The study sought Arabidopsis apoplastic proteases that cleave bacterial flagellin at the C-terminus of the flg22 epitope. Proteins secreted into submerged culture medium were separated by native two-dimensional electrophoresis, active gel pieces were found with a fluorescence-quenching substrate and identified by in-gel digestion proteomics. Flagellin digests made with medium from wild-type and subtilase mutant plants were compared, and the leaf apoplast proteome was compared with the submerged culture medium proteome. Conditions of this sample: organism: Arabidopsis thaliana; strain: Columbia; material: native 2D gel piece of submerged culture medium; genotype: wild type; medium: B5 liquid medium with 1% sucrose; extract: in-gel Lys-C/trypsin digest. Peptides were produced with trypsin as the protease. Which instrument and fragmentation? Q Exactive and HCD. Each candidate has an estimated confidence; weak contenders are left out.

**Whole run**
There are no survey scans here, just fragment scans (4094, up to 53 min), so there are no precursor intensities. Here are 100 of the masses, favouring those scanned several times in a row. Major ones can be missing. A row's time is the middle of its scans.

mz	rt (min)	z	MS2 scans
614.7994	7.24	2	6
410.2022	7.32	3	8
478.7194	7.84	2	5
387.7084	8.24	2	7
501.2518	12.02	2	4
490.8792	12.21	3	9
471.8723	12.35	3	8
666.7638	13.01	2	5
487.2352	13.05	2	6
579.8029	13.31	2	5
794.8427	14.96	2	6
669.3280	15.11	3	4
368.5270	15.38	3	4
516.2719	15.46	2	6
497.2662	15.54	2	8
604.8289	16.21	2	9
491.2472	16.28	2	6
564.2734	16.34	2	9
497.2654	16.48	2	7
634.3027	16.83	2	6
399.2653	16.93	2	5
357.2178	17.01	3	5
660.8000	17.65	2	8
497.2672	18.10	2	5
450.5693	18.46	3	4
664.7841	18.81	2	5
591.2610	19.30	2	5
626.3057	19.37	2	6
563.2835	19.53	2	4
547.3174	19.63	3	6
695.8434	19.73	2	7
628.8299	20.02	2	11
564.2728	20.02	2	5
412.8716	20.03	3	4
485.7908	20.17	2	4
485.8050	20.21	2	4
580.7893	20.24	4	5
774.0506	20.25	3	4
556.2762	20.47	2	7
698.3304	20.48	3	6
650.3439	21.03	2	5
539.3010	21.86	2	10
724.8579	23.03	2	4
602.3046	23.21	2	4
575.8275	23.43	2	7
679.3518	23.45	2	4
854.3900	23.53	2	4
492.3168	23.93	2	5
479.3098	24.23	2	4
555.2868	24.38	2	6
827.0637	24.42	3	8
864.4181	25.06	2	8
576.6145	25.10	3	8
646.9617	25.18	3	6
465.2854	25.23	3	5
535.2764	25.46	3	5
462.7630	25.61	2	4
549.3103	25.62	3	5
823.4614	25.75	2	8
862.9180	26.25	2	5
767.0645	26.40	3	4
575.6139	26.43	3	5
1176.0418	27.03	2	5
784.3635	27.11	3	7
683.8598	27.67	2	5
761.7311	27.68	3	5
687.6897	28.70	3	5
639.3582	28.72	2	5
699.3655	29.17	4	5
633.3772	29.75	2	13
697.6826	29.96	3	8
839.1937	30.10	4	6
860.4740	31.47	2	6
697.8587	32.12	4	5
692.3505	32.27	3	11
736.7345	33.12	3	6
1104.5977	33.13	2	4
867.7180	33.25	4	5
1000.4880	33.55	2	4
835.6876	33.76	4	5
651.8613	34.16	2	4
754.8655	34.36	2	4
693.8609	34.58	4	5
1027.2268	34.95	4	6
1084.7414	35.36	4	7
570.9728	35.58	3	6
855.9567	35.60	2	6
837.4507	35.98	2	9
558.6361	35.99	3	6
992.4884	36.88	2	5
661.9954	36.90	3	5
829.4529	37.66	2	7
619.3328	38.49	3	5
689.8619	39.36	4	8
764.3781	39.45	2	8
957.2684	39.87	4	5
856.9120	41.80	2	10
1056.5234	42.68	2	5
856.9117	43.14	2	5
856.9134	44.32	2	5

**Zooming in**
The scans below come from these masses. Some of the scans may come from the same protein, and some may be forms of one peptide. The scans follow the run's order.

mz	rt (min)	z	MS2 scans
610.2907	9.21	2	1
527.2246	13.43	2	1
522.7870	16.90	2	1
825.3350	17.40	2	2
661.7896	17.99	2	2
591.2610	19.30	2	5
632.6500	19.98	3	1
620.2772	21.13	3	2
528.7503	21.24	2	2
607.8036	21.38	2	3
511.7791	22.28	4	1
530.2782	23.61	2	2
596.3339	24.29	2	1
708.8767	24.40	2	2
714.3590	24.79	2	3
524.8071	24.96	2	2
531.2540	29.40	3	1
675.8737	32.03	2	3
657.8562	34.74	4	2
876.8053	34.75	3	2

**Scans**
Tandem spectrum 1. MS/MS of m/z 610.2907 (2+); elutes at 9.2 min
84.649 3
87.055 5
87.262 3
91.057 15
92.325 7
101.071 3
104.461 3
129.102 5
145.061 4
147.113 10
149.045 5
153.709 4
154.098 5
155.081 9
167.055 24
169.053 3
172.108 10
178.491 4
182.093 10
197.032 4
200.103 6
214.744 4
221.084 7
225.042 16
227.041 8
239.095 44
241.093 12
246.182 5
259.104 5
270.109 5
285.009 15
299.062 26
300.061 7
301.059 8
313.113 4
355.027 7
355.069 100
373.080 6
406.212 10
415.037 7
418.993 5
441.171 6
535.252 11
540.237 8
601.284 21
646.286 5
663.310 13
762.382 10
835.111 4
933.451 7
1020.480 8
Fragment annotation:
147.113  y1 +K
246.182  y2 +V
406.212  y3 +C(cam)
535.252  y4 +E
663.310  y5 +Q
762.382  y6 +V
933.451  y8 +GN
1020.480  y9 +S
200.103  b2 +QA
129.102  y1-H2O
646.286  y5-NH3
182.093  b2-H2O
270.109  b3-NH3
441.171  b5-NH3
540.237  b6-NH3
101.071  a1
172.108  a2
601.284  parent-H2O^2+
241.093  SGN-H2O internal
259.104  SGN internal
87.055  imm(N)
Candidates: {"QASGNVQEC(cam)VK": "99%"}

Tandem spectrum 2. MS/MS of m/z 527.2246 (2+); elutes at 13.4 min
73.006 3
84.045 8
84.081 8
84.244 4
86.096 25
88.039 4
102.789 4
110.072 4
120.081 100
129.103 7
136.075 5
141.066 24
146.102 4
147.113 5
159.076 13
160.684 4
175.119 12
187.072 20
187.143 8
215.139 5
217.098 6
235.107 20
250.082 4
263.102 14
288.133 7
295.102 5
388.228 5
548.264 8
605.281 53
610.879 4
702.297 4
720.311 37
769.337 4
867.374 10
Fragment annotation:
175.119  y1 +R
388.228  y3 +NV
548.264  y4 +C(cam)
605.281  y5 +G
720.311  y6 +D
867.374  y7 +F
187.072  b2 +AD
702.297  y6-H2O
159.076  a2
235.107  DF-CO internal
263.102  DF internal
88.039  imm(D)
120.081  imm(F)
Candidates: {"ADFDGC(cam)NVR": "99%"}

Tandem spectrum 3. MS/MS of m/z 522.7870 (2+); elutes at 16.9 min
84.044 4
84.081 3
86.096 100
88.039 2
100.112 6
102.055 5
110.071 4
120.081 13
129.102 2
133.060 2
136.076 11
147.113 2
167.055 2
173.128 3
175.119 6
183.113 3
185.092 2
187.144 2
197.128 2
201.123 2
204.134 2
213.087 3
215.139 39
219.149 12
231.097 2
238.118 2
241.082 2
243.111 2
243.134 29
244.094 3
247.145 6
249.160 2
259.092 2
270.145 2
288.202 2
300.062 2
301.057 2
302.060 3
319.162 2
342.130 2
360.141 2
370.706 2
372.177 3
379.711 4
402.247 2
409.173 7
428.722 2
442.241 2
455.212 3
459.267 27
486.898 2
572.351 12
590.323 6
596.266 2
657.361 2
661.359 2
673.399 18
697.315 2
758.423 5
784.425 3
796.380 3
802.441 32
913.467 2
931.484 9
Fragment annotation:
175.119  y1 +R
288.202  y2 +I
402.247  y3 +N
459.267  y4 +G
572.351  y5 +I
673.399  y6 +T
802.441  y7 +E
931.484  y8 +E
243.134  b2 +IE
372.177  b3 +E
442.241  y4-NH3
784.425  y7-H2O
913.467  y8-H2O
455.212  b4-H2O
215.139  a2
213.087  ET-H2O internal
231.097  ET internal
241.082  EE-H2O internal
259.092  EE internal
342.130  EET-H2O internal
360.141  EET internal
84.044  imm(E-H2O)
86.096  imm(L/I)
102.055  imm(E)
Candidates: {"IEETIGNIR": "99%"}

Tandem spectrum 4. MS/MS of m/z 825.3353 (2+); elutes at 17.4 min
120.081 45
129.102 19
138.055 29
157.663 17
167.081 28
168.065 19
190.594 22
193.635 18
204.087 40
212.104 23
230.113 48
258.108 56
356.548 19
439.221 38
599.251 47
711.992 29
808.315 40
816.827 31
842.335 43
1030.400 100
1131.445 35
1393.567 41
Fragment annotation:
439.221  y3 +YEK
599.251  y4 +C(cam)
842.335  y6 +DQ
1030.400  y8 +GM
1131.445  y9 +T
258.108  b2 +QE
129.102  y1-H2O
230.113  a2
816.827  parent-NH3^2+
120.081  imm(F)
Candidates: {"QEFNTGMDQC(cam)YEK": "99%"}

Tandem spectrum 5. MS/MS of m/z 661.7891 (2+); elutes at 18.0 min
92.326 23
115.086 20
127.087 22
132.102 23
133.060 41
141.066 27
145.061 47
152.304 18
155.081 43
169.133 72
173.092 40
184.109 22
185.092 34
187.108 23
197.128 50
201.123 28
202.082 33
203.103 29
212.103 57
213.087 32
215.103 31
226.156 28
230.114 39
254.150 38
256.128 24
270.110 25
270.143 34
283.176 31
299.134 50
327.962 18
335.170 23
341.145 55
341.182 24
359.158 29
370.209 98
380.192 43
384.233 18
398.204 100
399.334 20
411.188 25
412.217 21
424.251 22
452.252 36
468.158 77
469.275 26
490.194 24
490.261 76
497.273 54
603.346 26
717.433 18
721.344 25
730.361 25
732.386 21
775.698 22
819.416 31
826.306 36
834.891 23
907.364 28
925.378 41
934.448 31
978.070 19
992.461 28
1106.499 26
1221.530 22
Fragment annotation: nothing assigned
Candidates: not identified
Seems to contain ions of: VDDGDSEISLDR, 2+, precursor 660.80. Ions: b2 215.103, y4 490.261, y5 603.346, y6 732.386, y7 819.416, y8 934.448, y10 1106.499, y11 1221.530

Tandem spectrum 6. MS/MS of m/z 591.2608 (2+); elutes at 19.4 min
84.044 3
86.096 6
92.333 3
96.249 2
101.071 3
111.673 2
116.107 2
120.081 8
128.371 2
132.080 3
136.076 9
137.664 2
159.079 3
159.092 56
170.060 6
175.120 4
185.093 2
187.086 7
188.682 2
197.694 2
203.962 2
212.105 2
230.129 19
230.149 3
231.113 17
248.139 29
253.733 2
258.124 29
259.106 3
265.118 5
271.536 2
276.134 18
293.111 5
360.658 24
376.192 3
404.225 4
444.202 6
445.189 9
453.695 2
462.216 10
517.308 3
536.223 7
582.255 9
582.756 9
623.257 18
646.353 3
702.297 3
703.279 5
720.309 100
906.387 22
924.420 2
Fragment annotation:
175.120  y1 +R
376.192  y3 +NS
536.223  y4 +C(cam)
623.257  y5 +S
720.309  y6 +P
360.658  y6^2+
906.387  y7 +W
453.695  y7^2+
276.134  b2 +QF
462.216  b3 +W
702.297  y6-H2O
703.279  y6-NH3
258.124  b2-H2O
259.106  b2-NH3
444.202  b3-H2O
445.189  b3-NH3
101.071  a1
248.139  a2
582.255  parent-H2O^2+
582.756  parent-NH3^2+
185.093  PS internal
84.044  imm(Q-NH3)
120.081  imm(F)
159.092  imm(W)
Candidates: {"QFWPSC(cam)NSR": "99%"}

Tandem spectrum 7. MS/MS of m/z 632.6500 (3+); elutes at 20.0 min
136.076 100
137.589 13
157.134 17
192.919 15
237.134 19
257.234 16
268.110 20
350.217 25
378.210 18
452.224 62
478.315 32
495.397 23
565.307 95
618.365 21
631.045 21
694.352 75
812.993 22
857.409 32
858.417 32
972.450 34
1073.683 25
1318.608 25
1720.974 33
Fragment annotation:
452.224  y3 +YNR
565.307  y4 +L
694.352  y5 +E
857.409  y6 +Y
972.450  y7 +D
478.315  b4
237.134  HV internal
350.217  IHV internal
136.076  imm(Y)
858.417  y6 M+1
Candidates: {"KIHVPEGYDYELYNR": "90%"}

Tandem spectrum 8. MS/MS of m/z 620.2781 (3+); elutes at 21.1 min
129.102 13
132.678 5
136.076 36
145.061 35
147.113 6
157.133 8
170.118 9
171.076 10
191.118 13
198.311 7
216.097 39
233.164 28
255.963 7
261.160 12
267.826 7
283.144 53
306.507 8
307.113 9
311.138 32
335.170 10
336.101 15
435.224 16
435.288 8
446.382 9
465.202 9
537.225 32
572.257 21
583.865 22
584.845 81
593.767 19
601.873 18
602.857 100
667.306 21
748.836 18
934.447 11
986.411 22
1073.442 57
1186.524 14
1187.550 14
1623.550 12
Fragment annotation:
147.113  y1 +K
572.257  y4 +HC(cam)Q
465.202  y7^2+ +NQD
986.411  y8 +G
1073.442  y9 +S
537.225  y9^2+
1186.524  y10 +I
593.767  y10^2+
667.306  y11^2+ +F
748.836  y12^2+ +Y
145.061  b2 +SG
216.097  b3 +A
129.102  y1-H2O
136.076  imm(Y)
Candidates: {"SGAFYFISGNQDHC(cam)QK": "99%"}

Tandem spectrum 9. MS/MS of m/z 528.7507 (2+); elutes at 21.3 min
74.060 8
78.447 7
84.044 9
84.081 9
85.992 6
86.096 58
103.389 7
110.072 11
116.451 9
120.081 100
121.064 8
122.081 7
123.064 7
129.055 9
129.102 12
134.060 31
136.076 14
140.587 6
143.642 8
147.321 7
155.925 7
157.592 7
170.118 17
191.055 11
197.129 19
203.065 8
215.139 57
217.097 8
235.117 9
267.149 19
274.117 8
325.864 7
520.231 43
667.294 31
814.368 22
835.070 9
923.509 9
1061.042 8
Fragment annotation:
520.231  y4
667.294  y5 +F
814.368  y6 +F
215.139  a2
84.044  imm(E-H2O)
86.096  imm(L/I)
120.081  imm(F)
Candidates: {"EIFFAC(cam)NR": "90%"}

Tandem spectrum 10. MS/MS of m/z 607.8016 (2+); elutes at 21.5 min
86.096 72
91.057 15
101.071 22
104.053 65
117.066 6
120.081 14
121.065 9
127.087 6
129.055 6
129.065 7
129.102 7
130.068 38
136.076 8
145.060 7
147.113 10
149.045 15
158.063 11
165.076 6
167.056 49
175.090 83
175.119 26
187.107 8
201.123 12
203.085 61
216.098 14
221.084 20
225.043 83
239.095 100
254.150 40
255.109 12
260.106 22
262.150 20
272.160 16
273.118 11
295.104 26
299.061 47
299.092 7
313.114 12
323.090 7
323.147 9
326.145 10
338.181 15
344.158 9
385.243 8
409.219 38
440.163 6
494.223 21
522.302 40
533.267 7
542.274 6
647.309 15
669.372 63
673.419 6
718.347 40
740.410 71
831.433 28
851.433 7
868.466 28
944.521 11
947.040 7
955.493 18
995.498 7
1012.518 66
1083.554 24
Fragment annotation:
175.119  y1 +R
338.181  y2 +Y
409.219  y3 +A
522.302  y4 +L
669.372  y5 +F
740.410  y6 +A
868.466  y7 +Q
955.493  y8 +S
1012.518  y9 +G
1083.554  y10 +A
542.274  y10^2+
203.085  b2 +MA
260.106  b3 +G
851.433  y7-NH3
995.498  y9-NH3
175.090  a2
117.066  GS-CO internal
129.065  AG internal
145.060  GS internal
216.098  SQ internal
255.109  GSQ-H2O internal
273.118  GSQ internal
344.158  AGSQ internal
86.096  imm(L/I)
101.071  imm(Q)
104.053  imm(M)
120.081  imm(F)
136.076  imm(Y)
Candidates: {"MAGSQAFLAYR": "99%"}
Probably co-isolated: GTLLIANVGDSR, 2+, precursor 608.34. Ions: y2 262.150, b3 272.160, b4 385.243, y5 533.267, y6 647.309, y7 718.347, y8 831.433

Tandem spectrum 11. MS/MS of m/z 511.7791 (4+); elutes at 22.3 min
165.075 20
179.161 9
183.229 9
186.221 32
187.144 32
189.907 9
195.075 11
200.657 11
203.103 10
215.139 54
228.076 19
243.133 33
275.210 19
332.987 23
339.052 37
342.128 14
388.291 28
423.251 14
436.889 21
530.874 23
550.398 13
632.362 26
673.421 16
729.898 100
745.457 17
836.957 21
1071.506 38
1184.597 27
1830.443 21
Fragment annotation:
275.210  y2 +KK
388.291  y3 +I
632.362  y5 +ED
745.457  y6 +I
729.898  y13^2+
836.957  y15^2+ +TI
243.133  b2 +IE
215.139  a2
Candidates: {"IEETIGNIRDSAIEDIKK": "90%"}

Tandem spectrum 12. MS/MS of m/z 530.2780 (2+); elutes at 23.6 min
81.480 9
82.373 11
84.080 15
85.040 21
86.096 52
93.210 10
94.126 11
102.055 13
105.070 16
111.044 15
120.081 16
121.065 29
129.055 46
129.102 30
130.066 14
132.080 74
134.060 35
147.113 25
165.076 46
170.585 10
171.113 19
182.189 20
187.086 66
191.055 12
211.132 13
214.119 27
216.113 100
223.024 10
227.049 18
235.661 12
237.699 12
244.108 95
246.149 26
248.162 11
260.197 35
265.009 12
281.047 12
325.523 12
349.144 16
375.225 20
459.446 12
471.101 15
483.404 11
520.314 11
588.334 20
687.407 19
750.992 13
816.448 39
Fragment annotation:
147.113  y1 +K
260.197  y2 +L
375.225  y3 +D
588.334  y5 +NV
687.407  y6 +V
816.448  y7 +E
244.108  b2 +GW
129.102  y1-H2O
216.113  a2
84.080  imm(K-NH3)
86.096  imm(L/I)
102.055  imm(E)
Candidates: {"GWEVNVDLK": "99%"}

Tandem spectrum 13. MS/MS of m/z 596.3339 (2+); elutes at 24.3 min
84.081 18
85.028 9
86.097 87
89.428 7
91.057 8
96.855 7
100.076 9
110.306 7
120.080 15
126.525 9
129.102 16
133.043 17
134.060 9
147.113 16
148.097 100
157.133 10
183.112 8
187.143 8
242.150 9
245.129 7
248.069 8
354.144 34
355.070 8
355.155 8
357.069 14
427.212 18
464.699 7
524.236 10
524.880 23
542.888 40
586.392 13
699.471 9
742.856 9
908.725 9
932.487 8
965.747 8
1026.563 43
Fragment annotation: nothing assigned
Candidates: unassigned

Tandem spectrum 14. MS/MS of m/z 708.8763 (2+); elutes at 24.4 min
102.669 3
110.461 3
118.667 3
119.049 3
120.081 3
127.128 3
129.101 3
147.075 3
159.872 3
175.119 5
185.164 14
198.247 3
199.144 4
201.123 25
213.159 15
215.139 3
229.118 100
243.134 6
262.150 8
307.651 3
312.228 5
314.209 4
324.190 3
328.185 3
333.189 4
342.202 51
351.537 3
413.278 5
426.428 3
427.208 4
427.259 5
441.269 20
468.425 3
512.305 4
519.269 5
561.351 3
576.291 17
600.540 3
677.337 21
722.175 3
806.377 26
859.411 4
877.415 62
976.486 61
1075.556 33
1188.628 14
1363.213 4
Fragment annotation:
175.119  y1 +R
262.150  y2 +S
333.189  y3 +A
519.269  y4 +W
576.291  y5 +G
677.337  y6 +T
806.377  y7 +E
877.415  y8 +A
976.486  y9 +V
1075.556  y10 +V
1188.628  y11 +I
229.118  b2 +VE
342.202  b3 +I
441.269  b4 +V
859.411  y8-H2O
324.190  b3-H2O
201.123  a2
314.209  a3
413.278  a4
185.164  IV-CO internal
199.144  VV internal
213.159  IV internal
215.139  EI-CO internal
243.134  EI internal
312.228  IVV internal
Candidates: {"VEIVVAETGWASR": "99%"}

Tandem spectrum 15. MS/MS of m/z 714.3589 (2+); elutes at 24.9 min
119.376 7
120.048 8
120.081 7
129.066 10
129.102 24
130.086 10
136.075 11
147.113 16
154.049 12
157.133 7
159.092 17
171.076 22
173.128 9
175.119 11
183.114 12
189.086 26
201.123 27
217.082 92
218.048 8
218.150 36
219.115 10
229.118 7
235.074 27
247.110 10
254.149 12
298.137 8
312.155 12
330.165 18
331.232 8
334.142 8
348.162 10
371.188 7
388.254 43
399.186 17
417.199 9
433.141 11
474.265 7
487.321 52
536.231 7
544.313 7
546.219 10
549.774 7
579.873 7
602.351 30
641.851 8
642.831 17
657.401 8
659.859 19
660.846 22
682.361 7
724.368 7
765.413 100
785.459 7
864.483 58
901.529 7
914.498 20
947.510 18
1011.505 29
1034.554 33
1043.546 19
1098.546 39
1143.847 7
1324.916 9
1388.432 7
Fragment annotation:
147.113  y1 +K
218.150  y2 +A
331.232  y3 +L
388.254  y4 +G
487.321  y5 +V
602.351  y6 +D
765.413  y7 +Y
864.483  y8 +V
1011.505  y9 +M(ox)
1098.546  y10 +S
549.774  y10^2+
217.082  b2 +TD
330.165  b3 +L
417.199  b4 +S
129.102  y1-H2O
130.086  y1-NH3
201.123  y2-NH3
1034.554  y10-CH4SO
312.155  b3-H2O
399.186  b4-H2O
546.219  b5-H2O
189.086  a2
682.361  parent-CH4SO^2+
219.115  M(ox)V-CO internal
229.118  DL internal
235.074  SM(ox) internal
247.110  M(ox)V internal
334.142  SM(ox)V internal
136.075  imm(Y)
Candidates: {"TDLSM(ox)VYDVGLAK": "99%"}

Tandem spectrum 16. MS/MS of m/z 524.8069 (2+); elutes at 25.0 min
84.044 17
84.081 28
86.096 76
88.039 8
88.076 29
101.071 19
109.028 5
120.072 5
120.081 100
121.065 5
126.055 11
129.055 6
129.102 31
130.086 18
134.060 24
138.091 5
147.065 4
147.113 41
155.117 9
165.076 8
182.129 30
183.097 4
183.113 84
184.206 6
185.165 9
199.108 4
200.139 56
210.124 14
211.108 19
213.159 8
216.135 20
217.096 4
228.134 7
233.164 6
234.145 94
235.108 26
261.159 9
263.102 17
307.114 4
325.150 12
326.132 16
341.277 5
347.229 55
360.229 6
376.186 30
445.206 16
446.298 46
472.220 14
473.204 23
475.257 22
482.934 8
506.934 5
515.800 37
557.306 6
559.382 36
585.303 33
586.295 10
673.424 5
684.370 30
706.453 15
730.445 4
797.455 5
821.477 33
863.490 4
Fragment annotation:
147.113  y1 +K
234.145  y2 +S
347.229  y3 +I
446.298  y4 +V
559.382  y5 +L
706.453  y6 +F
821.477  y7 +D
228.134  b2 +QV
129.102  y1-H2O
130.086  y1-NH3
216.135  y2-H2O
210.124  b2-H2O
211.108  b2-NH3
325.150  b3-H2O
326.132  b3-NH3
472.220  b4-H2O
473.204  b4-NH3
585.303  b5-H2O
684.370  b6-H2O
797.455  b7-H2O
101.071  a1
200.139  a2
515.800  parent-H2O^2+
185.165  LV-CO internal
213.159  LV internal
233.164  FL-CO internal
235.108  DF-CO internal
261.159  FL internal
263.102  DF internal
360.229  FLV internal
376.186  DFL internal
475.257  VDFL internal
84.044  imm(Q-NH3)
84.081  imm(K-NH3)
86.096  imm(L/I)
88.039  imm(D)
120.081  imm(F)
Candidates: {"QVDFLVISK": "99%"}

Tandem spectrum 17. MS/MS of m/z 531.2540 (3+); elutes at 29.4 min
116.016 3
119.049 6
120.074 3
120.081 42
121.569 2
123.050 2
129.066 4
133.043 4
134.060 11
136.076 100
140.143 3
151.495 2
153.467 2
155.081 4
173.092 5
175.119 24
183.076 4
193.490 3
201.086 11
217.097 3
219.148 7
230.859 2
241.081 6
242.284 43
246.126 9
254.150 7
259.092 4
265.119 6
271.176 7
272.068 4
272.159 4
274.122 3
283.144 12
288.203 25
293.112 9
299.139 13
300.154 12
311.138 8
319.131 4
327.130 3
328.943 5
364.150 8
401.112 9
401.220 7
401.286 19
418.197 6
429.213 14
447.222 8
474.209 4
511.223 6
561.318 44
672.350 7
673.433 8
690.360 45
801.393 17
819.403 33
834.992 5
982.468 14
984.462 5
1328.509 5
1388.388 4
Fragment annotation:
175.119  y1 +R
288.203  y2 +L
401.286  y3 +I
561.318  y4 +C(cam)
690.360  y5 +E
819.403  y6 +E
982.468  y7 +Y
201.086  b2 +EA
300.154  b3 +V
447.222  b4 +F
271.176  y2-NH3
672.350  y5-H2O
801.393  y6-H2O
183.076  b2-H2O
429.213  b4-H2O
173.092  a2
272.159  a3
241.081  EE-H2O internal
246.126  C(cam)I-CO internal
259.092  EE internal
265.119  YE-CO internal
274.122  C(cam)I internal
283.144  FY-CO internal
293.112  YE internal
311.138  FY internal
120.081  imm(F)
133.043  imm(C(cam))
136.076  imm(Y)
Candidates: {"EAVFYYEEC(cam)ILR": "99%"}

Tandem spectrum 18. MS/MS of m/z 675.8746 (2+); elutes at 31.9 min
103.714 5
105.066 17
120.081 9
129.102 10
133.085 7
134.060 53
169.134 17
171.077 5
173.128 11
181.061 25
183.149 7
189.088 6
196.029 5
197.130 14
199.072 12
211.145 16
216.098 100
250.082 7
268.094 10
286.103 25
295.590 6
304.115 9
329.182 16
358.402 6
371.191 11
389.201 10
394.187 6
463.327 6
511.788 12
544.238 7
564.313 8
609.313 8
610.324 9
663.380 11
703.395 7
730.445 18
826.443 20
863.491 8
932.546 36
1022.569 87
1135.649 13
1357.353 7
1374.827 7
Fragment annotation:
564.313  y4
663.380  y5 +V
826.443  y6 +Y
1022.569  y8 +PV
511.788  y8^2+
1135.649  y9 +L
216.098  b2 +SQ
329.182  b3 +L
199.072  b2-NH3
169.134  PV-CO internal
183.149  LP-CO internal
197.130  PV internal
211.145  LP internal
120.081  imm(F)
Candidates: {"SQLPVYVELFR": "99%"}

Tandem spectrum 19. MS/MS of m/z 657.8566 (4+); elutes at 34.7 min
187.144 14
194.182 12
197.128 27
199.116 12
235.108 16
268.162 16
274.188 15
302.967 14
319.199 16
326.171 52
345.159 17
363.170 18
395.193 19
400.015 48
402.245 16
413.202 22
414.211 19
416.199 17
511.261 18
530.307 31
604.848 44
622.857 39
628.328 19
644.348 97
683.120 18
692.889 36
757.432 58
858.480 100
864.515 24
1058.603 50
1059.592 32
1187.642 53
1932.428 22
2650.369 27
Fragment annotation:
274.188  y2 +VR
402.245  y3 +Q
530.307  y4 +Q
644.348  y5 +N
757.432  y6 +L
858.480  y7 +T
1058.603  y9 +SL
1187.642  y10 +E
363.170  b4
345.159  b4-H2O
416.199  b5-H2O
197.128  PV internal
235.108  SF internal
326.171  PVE internal
413.202  PVES internal
Candidates: {"GASFAVADATLLGAPVESLTLNQQVR": "90%"}

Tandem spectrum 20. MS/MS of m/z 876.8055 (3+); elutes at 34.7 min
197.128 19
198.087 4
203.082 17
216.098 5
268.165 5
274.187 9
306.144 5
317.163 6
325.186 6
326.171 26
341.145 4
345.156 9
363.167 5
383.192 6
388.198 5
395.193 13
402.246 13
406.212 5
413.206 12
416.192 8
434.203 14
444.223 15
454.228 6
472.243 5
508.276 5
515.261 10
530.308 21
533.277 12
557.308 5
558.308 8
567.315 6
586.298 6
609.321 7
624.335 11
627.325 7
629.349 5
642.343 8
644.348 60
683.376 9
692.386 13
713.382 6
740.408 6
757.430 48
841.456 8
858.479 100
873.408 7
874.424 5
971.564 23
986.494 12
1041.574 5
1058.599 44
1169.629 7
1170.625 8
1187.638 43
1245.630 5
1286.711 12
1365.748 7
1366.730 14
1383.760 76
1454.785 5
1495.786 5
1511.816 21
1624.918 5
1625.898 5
Same neutral mass as scan 19, at another charge and at about the same time. The peaks in common include scan 19's y2, y3, y4, y5, y6, y7, y9 and y10.
Fragment annotation:
274.187  y2 +VR
402.246  y3 +Q
530.308  y4 +Q
644.348  y5 +N
757.430  y6 +L
858.479  y7 +T
971.564  y8 +L
1058.599  y9 +S
1187.638  y10 +E
1286.711  y11 +V
1383.760  y12 +P
692.386  y12^2+
1454.785  y13 +A
1511.816  y14 +G
216.098  b3 +GAS
363.167  b4 +F
434.203  b5 +A
533.277  b6 +V
627.325  y5-NH3
740.408  y6-NH3
841.456  y7-NH3
1041.574  y9-NH3
1169.629  y10-H2O
1365.748  y12-H2O
1366.730  y12-NH3
683.376  y12-H2O^2+
198.087  b3-H2O
345.156  b4-H2O
416.192  b5-H2O
515.261  b6-H2O
586.298  b7-H2O
873.408  b10-H2O
986.494  b11-H2O
197.128  PV internal
268.165  APV internal
306.144  ASF internal
325.186  GAPV internal
326.171  PVE internal
413.206  PVES internal
1170.625  y10-H2O M+1
Candidates: {"GASFAVADATLLGAPVESLTLNQQVR": "99%"}

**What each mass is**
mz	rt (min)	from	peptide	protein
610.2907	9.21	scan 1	QASGNVQEC(cam)VK	MVP1
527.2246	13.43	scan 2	ADFDGC(cam)NVR	ENODL1
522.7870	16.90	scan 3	IEETIGNIR	GDPDL1
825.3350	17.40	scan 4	QEFNTGMDQC(cam)YEK	GLL23
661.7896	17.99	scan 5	not assigned	-
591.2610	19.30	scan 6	QFWPSC(cam)NSR	CRK9 (or a close relative)
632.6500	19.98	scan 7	KIHVPEGYDYELYNR	RGP2
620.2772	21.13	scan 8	SGAFYFISGNQDHC(cam)QK	ENODL1
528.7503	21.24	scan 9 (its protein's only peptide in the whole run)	EIFFAC(cam)NR	Bifunctional inhibitor/lipid-transfer protein/seed storage 2S albumin superfamily protein (Q9SUX0) (rests on one peptide)
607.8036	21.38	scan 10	MAGSQAFLAYR	AIR12
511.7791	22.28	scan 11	IEETIGNIRDSAIEDIKK	GDPDL1
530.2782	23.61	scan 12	GWEVNVDLK	F9D12.8
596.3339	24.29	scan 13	not assigned	-
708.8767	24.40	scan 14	VEIVVAETGWASR	At4g34480
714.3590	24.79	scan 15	TDLSM(ox)VYDVGLAK	At4g34480
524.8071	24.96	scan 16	QVDFLVISK	GDPDL1 (or a close relative)
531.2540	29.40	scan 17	EAVFYYEEC(cam)ILR	CRK9 (or a close relative)
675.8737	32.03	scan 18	SQLPVYVELFR	GDPDL1
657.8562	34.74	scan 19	GASFAVADATLLGAPVESLTLNQQVR	GLL23
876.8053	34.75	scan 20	GASFAVADATLLGAPVESLTLNQQVR	GLL23

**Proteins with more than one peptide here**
- Scans 2 and 8: 2 peptides of Early nodulin-like protein 1 (ENODL1, Q9FN39, Arabidopsis thaliana). These scans cover residues 78-86 and 104-119 of its 370 residues.
- Scans 3, 11, 16 and 18: 4 peptides of Glycerophosphodiester phosphodiesterase GDPDL1 (GDPDL1, Q7Y208, Arabidopsis thaliana). These scans cover residues 363-371, 566-583 and 616-626 of its 763 residues. 1 of the peptides could also come from a close relative.
- Scans 4, 19 and 20: 2 peptides of Inactive GDSL esterase/lipase-like protein 23 (GLL23, Q8W4H8, Arabidopsis thaliana). These scans cover residues 109-134 and 220-232 of its 386 residues.
- Scans 6 and 17: 2 peptides of Putative cysteine-rich receptor-like protein kinase 9 (CRK9, O65469, Arabidopsis thaliana). These scans cover residues 114-125 and 230-238 of its 265 residues. Each could also come from a close relative.
- Scans 14 and 15: 2 peptides of Glucan endo-1,3-beta-glucosidase 7 (At4g34480, Q9M069, Arabidopsis thaliana). These scans cover residues 258-270 and 335-347 of its 504 residues.